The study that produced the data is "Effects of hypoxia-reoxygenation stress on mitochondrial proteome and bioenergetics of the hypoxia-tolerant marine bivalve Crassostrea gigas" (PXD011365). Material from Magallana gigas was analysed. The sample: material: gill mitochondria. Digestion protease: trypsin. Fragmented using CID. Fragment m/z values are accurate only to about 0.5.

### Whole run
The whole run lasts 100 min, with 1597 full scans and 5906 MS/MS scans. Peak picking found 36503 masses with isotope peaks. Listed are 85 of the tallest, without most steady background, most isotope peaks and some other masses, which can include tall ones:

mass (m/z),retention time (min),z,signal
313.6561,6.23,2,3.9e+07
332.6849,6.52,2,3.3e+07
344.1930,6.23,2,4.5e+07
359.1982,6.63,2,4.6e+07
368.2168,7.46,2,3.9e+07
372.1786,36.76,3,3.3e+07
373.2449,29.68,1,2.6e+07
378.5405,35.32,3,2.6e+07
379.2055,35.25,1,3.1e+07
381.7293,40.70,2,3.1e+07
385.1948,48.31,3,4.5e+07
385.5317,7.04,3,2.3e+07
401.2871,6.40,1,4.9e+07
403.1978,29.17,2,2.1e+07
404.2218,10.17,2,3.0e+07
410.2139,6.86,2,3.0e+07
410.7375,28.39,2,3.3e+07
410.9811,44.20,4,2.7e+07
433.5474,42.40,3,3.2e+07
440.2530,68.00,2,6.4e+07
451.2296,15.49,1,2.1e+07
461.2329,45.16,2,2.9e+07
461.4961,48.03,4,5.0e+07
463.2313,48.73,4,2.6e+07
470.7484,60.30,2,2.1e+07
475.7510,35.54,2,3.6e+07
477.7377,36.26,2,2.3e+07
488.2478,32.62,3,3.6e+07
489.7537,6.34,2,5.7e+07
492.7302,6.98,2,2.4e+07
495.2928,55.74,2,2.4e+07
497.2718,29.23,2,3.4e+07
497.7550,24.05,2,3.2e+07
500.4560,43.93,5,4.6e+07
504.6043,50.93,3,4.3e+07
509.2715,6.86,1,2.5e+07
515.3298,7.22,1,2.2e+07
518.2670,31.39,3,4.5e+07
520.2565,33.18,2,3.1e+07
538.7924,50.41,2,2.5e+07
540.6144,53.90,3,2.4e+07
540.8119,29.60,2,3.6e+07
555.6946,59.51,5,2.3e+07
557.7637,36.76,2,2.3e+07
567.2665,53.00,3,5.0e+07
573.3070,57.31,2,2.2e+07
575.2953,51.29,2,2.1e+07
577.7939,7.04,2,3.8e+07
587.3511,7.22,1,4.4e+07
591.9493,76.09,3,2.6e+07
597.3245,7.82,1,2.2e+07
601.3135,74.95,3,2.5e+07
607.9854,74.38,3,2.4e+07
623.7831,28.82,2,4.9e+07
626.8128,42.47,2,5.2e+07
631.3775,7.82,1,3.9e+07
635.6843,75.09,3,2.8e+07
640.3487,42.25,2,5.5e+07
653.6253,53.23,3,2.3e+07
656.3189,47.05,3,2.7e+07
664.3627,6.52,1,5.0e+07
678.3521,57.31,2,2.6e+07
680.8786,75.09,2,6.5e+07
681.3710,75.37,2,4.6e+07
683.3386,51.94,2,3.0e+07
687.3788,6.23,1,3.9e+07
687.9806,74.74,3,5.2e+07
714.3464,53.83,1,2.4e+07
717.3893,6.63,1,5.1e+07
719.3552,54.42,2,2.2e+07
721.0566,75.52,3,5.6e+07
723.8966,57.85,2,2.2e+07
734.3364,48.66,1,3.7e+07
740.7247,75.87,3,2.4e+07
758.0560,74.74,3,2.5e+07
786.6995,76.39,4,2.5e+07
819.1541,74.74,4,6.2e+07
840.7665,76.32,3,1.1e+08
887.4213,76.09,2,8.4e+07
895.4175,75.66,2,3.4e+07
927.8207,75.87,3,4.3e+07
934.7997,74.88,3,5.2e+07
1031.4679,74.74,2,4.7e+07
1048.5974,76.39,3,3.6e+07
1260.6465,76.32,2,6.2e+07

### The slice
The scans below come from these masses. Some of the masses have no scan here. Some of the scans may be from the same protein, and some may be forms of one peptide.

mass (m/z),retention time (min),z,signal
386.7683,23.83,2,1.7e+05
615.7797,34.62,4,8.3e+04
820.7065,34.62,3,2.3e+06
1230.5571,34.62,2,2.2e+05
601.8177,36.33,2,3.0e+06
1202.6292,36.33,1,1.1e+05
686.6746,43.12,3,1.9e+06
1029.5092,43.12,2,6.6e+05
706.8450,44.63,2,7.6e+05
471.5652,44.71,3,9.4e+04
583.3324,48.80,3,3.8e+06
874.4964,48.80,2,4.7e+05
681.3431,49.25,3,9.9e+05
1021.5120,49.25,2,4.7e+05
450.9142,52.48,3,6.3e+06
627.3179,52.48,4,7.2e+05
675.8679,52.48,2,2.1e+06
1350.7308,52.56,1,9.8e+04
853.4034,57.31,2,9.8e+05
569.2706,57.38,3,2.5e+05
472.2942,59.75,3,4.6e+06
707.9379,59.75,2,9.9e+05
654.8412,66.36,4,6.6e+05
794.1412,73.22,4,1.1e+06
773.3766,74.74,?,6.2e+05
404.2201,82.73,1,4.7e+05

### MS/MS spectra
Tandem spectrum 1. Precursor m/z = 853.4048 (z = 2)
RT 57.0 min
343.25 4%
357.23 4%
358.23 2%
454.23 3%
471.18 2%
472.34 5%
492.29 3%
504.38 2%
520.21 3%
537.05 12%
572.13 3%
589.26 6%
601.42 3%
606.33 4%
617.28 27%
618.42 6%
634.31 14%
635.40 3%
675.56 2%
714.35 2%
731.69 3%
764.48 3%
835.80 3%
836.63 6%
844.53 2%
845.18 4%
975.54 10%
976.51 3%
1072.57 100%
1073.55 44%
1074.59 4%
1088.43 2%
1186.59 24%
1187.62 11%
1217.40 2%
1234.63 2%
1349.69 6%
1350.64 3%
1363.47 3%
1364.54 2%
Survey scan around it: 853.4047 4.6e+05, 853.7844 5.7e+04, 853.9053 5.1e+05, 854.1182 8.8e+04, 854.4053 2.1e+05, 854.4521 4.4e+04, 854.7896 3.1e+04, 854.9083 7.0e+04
Candidate sequences: {"WGLYNPPNYEEPAR": "very strong, 99%"}
Fragment annotation:
y3 343.25
y4 472.34
y5 601.42
y6 764.48
y8 975.54
y9 1072.57
y9++ 537.05
y10 1186.59
y11 1349.69
y11++ 675.56
b3 357.23
b4 520.21
b5 634.31
b10 1234.63
y4-H2O 454.23
b5-NH3 617.28
b6-NH3 714.35
a4 492.29
a5 606.33
prec-H2O++ 844.53
b5-NH3 M+1 618.42
b5 M+1 635.40
y8 M+1 976.51
y9 M+1 1073.55
y10 M+1 1187.62
y11 M+1 1350.64

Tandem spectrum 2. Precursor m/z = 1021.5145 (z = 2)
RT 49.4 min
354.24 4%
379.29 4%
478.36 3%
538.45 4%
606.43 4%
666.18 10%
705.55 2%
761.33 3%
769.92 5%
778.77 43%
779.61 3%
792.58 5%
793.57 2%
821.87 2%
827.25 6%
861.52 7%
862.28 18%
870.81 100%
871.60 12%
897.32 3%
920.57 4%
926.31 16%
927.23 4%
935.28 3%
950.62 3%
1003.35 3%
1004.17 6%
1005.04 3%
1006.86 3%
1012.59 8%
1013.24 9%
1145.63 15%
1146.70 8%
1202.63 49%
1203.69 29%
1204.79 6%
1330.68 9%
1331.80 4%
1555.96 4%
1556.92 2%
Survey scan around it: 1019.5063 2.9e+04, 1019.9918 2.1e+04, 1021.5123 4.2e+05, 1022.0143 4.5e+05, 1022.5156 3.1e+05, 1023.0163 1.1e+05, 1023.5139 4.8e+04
Candidate sequences: {"[+42.0106]-MEPSPQKGPQQSVQVFGR": "very strong, 99%"}
Fragment annotation:
y3 379.29
y4 478.36
y5 606.43
y6 705.55
y7 792.58
y8 920.57
y10 1145.63
y11 1202.63
y12 1330.68
y12++ 666.18
y14 1555.96
y14++ 778.77
y16++ 870.81
y17++ 935.28
y16-H2O++ 861.52
prec-H2O++ 1012.59
y7 M+1 793.57
y10 M+1 1146.70
y11 M+1 1203.69
y12 M+1 1331.80
y14 M+1 1556.92

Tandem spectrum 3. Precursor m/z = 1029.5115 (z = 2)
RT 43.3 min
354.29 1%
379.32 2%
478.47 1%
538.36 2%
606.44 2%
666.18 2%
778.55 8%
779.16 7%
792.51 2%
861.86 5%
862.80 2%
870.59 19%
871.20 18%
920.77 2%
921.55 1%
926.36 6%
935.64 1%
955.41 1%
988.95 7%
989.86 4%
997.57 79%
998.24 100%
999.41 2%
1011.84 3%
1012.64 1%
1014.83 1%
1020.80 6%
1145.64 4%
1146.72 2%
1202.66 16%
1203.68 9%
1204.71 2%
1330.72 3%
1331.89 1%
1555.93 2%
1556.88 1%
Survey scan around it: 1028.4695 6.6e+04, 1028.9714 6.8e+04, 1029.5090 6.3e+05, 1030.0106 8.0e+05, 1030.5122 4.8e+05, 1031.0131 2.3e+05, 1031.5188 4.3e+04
Relative to scan 2, this peptide measures about 15.99 Da heavier. Shared peaks include that scan's y5, y7, y10, y11, y12, y12++, y14++ and y16++.
Candidate sequences: {"[+42.0106]-M[+15.9949]EPSPQKGPQQSVQVFGR": "very strong, 99%"}
Fragment annotation:
y3 379.32
y5 606.44
y7 792.51
y10 1145.64
y11 1202.66
y12 1330.72
y12++ 666.18
y14++ 778.55
y16++ 870.59
prec-H2O++ 1020.80
y10 M+1 1146.72
y11 M+1 1203.68
y12 M+1 1331.89

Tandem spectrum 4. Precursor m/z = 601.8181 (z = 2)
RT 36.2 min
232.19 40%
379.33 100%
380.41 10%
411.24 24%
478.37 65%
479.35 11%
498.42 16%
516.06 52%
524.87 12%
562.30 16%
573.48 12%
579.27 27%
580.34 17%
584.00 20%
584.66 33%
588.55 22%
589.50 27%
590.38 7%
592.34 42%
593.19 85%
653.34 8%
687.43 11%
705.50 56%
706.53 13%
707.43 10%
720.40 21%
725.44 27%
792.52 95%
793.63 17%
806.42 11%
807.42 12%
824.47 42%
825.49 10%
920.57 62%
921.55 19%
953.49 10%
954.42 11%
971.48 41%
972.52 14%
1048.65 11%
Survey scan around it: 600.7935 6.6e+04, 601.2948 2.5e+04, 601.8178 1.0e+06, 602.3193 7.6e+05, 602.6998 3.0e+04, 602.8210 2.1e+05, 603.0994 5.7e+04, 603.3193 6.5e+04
Compared with scan 2, this peptide measures about 839.39 Da lighter. Recurring here: that scan's y3, y4, y6, y7 and y8.
Candidate sequences: {"GPQQSVQVFGR": "very strong, 99%"}
Fragment annotation:
y2 232.19
y3 379.33
y4 478.37
y6 705.50
y7 792.52
y8 920.57
y9 1048.65
y9++ 524.87
y10++ 573.48
b4 411.24
b5 498.42
b7 725.44
b8 824.47
b9 971.48
y6-H2O 687.43
b6-H2O 579.27
b8-H2O 806.42
b8-NH3 807.42
b9-H2O 953.49
prec-H2O++ 593.19
y3 M+1 380.41
y4 M+1 479.35
y6 M+1 706.53
y7 M+1 793.63
b8 M+1 825.49
y8 M+1 921.55
b9 M+1 972.52

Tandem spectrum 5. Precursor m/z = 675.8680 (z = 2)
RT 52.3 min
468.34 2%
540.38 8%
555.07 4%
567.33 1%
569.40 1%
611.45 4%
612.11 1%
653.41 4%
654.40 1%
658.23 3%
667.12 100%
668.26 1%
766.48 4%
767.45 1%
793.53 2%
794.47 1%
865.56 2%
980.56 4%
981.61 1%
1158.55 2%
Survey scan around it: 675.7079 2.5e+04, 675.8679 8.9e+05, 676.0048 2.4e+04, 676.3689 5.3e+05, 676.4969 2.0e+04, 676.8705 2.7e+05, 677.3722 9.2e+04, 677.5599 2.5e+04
Candidate sequences: {"EIKDVLISYDR": "very strong, 99%"}
Fragment annotation:
y4 540.38
y5 653.41
y6 766.48
y7 865.56
y8 980.56
y9++ 555.07
y10++ 611.45
b4-H2O 468.34
b5-H2O 567.33
b7-H2O 793.53
prec-H2O++ 667.12
y5 M+1 654.40
y6 M+1 767.45
y8 M+1 981.61

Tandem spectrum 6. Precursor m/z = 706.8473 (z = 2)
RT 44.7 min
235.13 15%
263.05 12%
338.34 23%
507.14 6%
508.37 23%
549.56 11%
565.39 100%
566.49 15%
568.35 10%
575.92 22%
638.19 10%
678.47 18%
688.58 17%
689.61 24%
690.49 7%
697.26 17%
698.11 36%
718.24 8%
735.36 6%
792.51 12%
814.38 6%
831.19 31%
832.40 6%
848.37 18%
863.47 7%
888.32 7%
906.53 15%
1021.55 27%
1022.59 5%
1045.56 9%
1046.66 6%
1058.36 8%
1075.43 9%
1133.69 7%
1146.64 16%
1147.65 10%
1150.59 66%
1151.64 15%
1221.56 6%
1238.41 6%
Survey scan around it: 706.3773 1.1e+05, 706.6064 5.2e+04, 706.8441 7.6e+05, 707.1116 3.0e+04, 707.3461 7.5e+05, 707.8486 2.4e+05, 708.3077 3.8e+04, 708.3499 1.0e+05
Candidate sequences: {"YVEDNNIGGLYR": "very strong, 99%"}
Fragment annotation:
y2 338.34
y4 508.37
y5 565.39
y6 678.47
y7 792.51
y8 906.53
y9 1021.55
y10 1150.59
y10++ 575.92
b2 263.05
b4 507.14
b6 735.36
b7 848.37
b10 1075.43
y10-NH3 1133.69
b6-NH3 718.24
b8-NH3 888.32
b11-NH3 1221.56
a2 235.13
prec-H2O++ 698.11
y5 M+1 566.49
y9 M+1 1022.59
y10 M+1 1151.64

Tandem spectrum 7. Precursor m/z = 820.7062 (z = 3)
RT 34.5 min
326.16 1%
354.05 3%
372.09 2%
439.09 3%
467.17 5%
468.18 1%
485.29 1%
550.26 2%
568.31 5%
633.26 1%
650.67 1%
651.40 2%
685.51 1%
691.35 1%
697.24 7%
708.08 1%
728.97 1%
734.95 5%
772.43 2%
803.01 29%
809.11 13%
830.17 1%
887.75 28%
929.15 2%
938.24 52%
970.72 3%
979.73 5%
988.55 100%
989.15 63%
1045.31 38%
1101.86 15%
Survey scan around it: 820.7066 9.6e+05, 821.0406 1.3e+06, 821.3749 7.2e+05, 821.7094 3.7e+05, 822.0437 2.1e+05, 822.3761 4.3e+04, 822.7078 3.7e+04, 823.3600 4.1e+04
Candidate sequences: {"EEIITTDDEDTANTNSVSGSHPK": "strong, 90%"}
Fragment annotation:
y17++ 887.75
y18++ 938.24
y19++ 988.55
y20++ 1045.31
y20+++ 697.24
y21++ 1101.86
y21+++ 734.95
b3-H2O 354.05
b4-H2O 467.17
b5-H2O 568.31

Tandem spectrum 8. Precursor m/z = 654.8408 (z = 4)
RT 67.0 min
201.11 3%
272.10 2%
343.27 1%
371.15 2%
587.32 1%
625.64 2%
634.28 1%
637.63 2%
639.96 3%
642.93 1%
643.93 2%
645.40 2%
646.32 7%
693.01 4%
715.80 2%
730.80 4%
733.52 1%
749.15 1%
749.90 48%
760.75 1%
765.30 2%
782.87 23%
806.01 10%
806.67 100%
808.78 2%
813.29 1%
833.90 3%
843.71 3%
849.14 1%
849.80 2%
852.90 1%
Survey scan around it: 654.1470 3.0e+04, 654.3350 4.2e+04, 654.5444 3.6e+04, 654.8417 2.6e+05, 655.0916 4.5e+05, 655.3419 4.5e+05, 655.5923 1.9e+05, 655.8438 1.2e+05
Candidate sequences: no reliable match

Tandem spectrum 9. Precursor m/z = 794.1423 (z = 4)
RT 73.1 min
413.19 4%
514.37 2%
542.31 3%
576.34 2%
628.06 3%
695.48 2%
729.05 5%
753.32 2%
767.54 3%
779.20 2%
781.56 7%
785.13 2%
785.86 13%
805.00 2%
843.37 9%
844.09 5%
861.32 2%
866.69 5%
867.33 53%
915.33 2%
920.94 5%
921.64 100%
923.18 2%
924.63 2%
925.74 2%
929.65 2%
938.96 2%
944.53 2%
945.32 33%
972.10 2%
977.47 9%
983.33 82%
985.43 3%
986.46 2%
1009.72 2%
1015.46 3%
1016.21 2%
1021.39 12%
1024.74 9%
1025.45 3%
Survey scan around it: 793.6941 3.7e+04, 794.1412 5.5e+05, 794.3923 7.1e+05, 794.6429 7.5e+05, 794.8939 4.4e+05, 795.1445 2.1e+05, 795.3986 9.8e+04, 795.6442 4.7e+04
Candidate sequences: {"LNNAYADLDTLLTKEEDLSETEEYKAGK": "strong, 90%"}
Fragment annotation:
y11++ 628.06
y22+++ 843.37
b4 413.19

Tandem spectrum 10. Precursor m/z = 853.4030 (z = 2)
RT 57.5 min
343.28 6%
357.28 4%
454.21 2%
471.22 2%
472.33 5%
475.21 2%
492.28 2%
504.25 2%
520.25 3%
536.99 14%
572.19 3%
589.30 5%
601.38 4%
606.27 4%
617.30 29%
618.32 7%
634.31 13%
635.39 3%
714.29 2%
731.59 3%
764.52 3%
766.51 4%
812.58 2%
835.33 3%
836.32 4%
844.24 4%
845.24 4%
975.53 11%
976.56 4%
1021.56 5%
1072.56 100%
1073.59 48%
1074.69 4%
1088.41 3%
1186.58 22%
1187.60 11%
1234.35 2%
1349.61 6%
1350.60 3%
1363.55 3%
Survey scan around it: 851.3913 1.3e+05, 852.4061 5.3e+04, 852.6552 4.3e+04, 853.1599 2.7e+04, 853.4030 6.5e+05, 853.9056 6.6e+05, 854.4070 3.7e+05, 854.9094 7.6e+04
The same precursor as scan 1. Recurring here: scan 1's y4, y5, y6, y8, y9, y9++, y10 and y11.
Candidate sequences: {"WGLYNPPNYEEPAR": "very strong, 99%"}
Fragment annotation:
y3 343.28
y4 472.33
y5 601.38
y6 764.52
y8 975.53
y9 1072.56
y9++ 536.99
y10 1186.58
y11 1349.61
b3 357.28
b4 520.25
b5 634.31
b11 1363.55
y4-H2O 454.21
b5-NH3 617.30
b6-NH3 714.29
a4 492.28
b5-NH3 M+1 618.32
b5 M+1 635.39
y8 M+1 976.56
y9 M+1 1073.59
y10 M+1 1187.60
y11 M+1 1350.60

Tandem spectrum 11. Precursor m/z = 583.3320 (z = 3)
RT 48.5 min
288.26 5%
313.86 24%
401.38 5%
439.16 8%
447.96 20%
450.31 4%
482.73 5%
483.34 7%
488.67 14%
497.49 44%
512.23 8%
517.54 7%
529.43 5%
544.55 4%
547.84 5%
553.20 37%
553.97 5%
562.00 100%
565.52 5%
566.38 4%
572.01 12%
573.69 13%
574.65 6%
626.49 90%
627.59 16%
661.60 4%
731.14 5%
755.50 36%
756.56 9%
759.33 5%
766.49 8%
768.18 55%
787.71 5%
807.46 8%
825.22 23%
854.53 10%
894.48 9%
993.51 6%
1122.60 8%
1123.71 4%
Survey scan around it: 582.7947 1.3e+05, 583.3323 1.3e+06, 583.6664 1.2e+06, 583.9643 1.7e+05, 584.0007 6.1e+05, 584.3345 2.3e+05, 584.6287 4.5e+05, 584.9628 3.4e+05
Candidate sequences: {"VNGRPLEQVEPQILR": "very strong, 99%"}
Fragment annotation:
y2 288.26
y3 401.38
y4 529.43
y5 626.49
y5++ 313.86
y6 755.50
y7 854.53
y11++ 661.60
y13++ 768.18
y14++ 825.22
b7 766.49
b8 894.48
b8++ 447.96
b9 993.51
b9++ 497.49
b10 1122.60
b10++ 562.00
b14++ 787.71
b9-H2O++ or b9-NH3++ 488.67
y13+++ or y4-NH3 512.23
y5 M+1 627.59
y6 M+1 756.56
b10 M+1 1123.71

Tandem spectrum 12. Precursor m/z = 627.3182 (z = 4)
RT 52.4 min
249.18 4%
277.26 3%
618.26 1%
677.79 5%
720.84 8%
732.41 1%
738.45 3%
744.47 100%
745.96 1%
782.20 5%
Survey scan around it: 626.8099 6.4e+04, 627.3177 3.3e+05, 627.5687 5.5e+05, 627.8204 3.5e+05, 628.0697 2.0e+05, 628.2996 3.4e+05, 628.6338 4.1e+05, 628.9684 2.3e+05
Candidate sequences: {"YLAEFATGTDRKDAAESSLVAYK": "weak, 60%"}
Fragment annotation:
y21+++ 744.47
b2 277.26
a2 249.18

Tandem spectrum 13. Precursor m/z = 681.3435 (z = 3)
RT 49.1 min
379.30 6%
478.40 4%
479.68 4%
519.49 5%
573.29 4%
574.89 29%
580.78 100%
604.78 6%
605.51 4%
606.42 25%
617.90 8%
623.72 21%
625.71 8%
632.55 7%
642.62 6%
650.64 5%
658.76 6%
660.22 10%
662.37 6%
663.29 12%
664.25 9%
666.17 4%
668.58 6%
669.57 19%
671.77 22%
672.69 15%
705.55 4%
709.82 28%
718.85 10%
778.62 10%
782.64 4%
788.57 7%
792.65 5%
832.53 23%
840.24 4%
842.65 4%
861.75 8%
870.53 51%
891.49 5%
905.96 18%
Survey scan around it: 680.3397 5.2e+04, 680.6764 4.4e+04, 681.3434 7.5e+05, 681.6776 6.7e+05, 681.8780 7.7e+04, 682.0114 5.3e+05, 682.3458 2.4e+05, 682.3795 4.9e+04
The same neutral mass as scan 2, at another charge and at about the same time. The peaks in common include that scan's y3, y4, y5, y6, y14++ and y16++.
Candidate sequences: {"[+42.0106]-MEPSPQKGPQQSVQVFGR": "very strong, 99%"}
Fragment annotation:
y3 379.30
y4 478.40
y5 606.42
y6 705.55
y10++ 573.29
y14++ 778.62
y16++ 870.53
y16+++ 580.78
y17+++ 623.72
b11++ 625.71
b12++ 669.57
b13++ 718.85
b15++ 832.53
b16++ 905.96
b12-H2O++ 660.22
b13-H2O++ 709.82

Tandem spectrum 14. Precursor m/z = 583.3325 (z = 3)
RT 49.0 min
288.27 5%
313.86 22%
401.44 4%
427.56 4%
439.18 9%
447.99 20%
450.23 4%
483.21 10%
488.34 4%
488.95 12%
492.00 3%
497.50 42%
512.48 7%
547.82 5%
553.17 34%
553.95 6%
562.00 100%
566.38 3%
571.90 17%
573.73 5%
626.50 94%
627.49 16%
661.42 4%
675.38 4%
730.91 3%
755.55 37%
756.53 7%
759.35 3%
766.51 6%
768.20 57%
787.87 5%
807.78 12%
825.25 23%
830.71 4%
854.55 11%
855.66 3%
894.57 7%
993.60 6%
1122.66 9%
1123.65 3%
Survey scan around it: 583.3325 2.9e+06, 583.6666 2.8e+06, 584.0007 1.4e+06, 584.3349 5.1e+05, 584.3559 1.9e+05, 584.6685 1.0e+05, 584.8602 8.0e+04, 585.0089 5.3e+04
Same precursor as scan 11 and at about the same time. Recurring here: scan 11's y3, y5, y5++, y6, y7, y11++, y13++ and y14++.
Candidate sequences: {"VNGRPLEQVEPQILR": "very strong, 99%"}
Fragment annotation:
y2 288.27
y3 401.44
y5 626.50
y5++ 313.86
y6 755.55
y7 854.55
y8++ 492.00
y11++ 661.42
y13++ 768.20
y14++ 825.25
b7 766.51
b8 894.57
b8++ 447.99
b9 993.60
b9++ 497.50
b10 1122.66
b10++ 562.00
b9-H2O++ 488.34
b10-H2O++ 553.17
b8-H2O++ or b8-NH3++ 439.18
y8-H2O++ or y8-NH3++ 483.21
y5 M+1 627.49
y6 M+1 756.53
y7 M+1 855.66
b10 M+1 1123.65

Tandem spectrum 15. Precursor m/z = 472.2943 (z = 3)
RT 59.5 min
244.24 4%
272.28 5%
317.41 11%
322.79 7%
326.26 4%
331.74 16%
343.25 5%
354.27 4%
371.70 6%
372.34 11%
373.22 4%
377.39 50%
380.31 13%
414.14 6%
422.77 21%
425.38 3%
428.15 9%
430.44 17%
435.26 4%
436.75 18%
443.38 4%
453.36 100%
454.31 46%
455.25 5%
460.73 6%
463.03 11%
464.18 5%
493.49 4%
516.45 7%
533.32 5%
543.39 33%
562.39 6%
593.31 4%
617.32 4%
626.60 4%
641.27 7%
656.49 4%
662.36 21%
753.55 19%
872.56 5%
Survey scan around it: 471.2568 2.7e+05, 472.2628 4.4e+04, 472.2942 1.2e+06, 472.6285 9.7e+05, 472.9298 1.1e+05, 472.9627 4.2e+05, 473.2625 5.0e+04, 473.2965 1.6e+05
Candidate sequences: {"YKLQEPILLLGK": "very strong, 99%"}
Fragment annotation:
y3 317.41
y4 430.44
y5 543.39
y5++ 272.28
y6 656.49
y7 753.55
y10++ 562.39
b4 533.32
b5 662.36
b5++ 331.74
b6++ 380.31
b7 872.56
b7++ 436.75
b8++ 493.49
y7++ or a3 377.39

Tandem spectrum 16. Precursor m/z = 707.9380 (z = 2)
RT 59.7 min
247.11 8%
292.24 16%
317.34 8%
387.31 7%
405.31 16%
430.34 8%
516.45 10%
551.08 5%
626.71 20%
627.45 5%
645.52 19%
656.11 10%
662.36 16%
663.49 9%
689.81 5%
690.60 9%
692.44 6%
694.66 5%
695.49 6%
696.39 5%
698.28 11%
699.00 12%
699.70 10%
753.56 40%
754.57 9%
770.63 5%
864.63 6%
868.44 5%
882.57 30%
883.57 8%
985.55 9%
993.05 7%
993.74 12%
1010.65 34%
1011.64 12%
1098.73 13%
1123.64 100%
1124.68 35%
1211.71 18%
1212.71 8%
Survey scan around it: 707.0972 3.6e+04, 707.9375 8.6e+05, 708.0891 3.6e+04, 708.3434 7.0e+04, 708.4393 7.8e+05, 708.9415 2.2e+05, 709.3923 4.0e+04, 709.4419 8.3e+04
The same neutral mass as scan 15, in a different charge state and at about the same time. Recurring here: scan 15's b5, y3, y4 and y7.
Candidate sequences: {"YKLQEPILLLGK": "very strong, 99%"}
Fragment annotation:
y3 317.34
y4 430.34
y7 753.56
y8 882.57
y9 1010.65
y10 1123.64
y11++ 626.71
b2 292.24
b3 405.31
b5 662.36
b8 985.55
b9 1098.73
b10 1211.71
y8-H2O 864.63
b3-H2O 387.31
prec-H2O++ 699.00
prec-NH3++ 699.70
b5 M+1 663.49
y7 M+1 754.57
y8 M+1 883.57
y9 M+1 1011.64
y10 M+1 1124.68
b10 M+1 1212.71

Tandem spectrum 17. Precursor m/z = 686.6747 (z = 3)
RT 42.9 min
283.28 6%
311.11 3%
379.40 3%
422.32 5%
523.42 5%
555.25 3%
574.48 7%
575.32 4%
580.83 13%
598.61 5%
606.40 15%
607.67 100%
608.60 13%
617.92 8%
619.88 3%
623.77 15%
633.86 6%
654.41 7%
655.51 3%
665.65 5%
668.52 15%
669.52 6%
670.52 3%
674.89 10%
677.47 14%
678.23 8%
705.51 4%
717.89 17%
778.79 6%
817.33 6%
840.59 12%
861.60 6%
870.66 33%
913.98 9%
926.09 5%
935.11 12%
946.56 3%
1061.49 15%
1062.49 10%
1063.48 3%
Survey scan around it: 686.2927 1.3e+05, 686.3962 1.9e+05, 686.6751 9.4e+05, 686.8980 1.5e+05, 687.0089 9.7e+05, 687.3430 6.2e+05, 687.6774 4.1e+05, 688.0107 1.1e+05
The same neutral mass as scan 3, at another charge and at about the same time. Recurring here: that scan's y3, y5 and y16++.
Candidate sequences: {"[+42.0106]-M[+15.9949]EPSPQKGPQQSVQVFGR": "very strong, 99%"}
Fragment annotation:
y3 379.40
y5 606.40
y6 705.51
y16++ 870.66
y16+++ 580.83
y17++ 935.11
y17+++ 623.77
b11++ 633.86
b12++ 677.47
b15++ 840.59
b16++ 913.98
y16-H2O++ 861.60
y17-H2O++ 926.09
b12-H2O++ 668.52
b13-H2O++ 717.89

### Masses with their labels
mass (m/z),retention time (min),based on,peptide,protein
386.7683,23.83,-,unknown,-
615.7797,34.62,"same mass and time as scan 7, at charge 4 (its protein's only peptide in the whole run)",EEIITTDDEDTANTNSVSGSHPK,Apextrin C-terminal domain-containing protein (K1Q5H3) (rests on one peptide)
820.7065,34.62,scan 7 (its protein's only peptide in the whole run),EEIITTDDEDTANTNSVSGSHPK,Apextrin C-terminal domain-containing protein (K1Q5H3) (rests on one peptide)
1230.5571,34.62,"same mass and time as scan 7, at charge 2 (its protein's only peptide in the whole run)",EEIITTDDEDTANTNSVSGSHPK,Apextrin C-terminal domain-containing protein (K1Q5H3) (rests on one peptide)
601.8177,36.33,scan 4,GPQQSVQVFGR,Small ribosomal subunit protein uS9 (K1PM50)
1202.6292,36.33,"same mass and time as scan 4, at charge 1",GPQQSVQVFGR,Small ribosomal subunit protein uS9 (K1PM50)
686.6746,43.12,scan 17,[+42.0106]-M[+15.9949]EPSPQKGPQQSVQVFGR,Small ribosomal subunit protein uS9 (K1PM50)
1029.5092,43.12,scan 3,[+42.0106]-M[+15.9949]EPSPQKGPQQSVQVFGR,Small ribosomal subunit protein uS9 (K1PM50)
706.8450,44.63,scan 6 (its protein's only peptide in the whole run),YVEDNNIGGLYR,Uncharacterized protein (A0A8W8MFA5) (rests on one peptide)
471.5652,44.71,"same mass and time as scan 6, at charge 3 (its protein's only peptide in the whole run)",YVEDNNIGGLYR,Uncharacterized protein (A0A8W8MFA5) (rests on one peptide)
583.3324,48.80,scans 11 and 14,VNGRPLEQVEPQILR,Small ribosomal subunit protein uS9 (K1PM50)
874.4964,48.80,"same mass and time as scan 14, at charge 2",VNGRPLEQVEPQILR,Small ribosomal subunit protein uS9 (K1PM50)
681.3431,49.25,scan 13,[+42.0106]-MEPSPQKGPQQSVQVFGR,Small ribosomal subunit protein uS9 (K1PM50)
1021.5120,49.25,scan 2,[+42.0106]-MEPSPQKGPQQSVQVFGR,Small ribosomal subunit protein uS9 (K1PM50)
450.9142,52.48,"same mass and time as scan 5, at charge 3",EIKDVLISYDR,Small ribosomal subunit protein uS9 (K1PM50)
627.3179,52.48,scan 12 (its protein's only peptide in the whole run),YLAEFATGTDRKDAAESSLVAYK (uncertain),"14-3-3 protein epsilon (K1R5F2), if the peptide is right (rests on one peptide)"
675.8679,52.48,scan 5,EIKDVLISYDR,Small ribosomal subunit protein uS9 (K1PM50)
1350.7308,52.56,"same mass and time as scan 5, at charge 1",EIKDVLISYDR,Small ribosomal subunit protein uS9 (K1PM50)
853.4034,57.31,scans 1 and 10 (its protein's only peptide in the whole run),WGLYNPPNYEEPAR,Uncharacterized protein (K1QTS2) (rests on one peptide)
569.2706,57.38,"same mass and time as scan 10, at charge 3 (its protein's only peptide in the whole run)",WGLYNPPNYEEPAR,Uncharacterized protein (K1QTS2) (rests on one peptide)
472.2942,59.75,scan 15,YKLQEPILLLGK,Small ribosomal subunit protein uS9 (K1PM50)
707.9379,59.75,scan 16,YKLQEPILLLGK,Small ribosomal subunit protein uS9 (K1PM50)
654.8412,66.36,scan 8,unknown,-
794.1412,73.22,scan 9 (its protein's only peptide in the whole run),LNNAYADLDTLLTKEEDLSETEEYKAGK,Tubulin-specific chaperone A (A0A8W8I9Z6) (rests on one peptide)
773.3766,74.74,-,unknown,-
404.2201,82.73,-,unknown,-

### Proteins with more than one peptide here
- Scans 2, 3, 4, 5, 11, 13, 14, 15, 16 and 17: 5 peptides of Small ribosomal subunit protein uS9 (CGI_10020961, K1PM50, Magallana gigas). These scans cover residues 1-18, 37-63 and 110-120 of its 149 residues.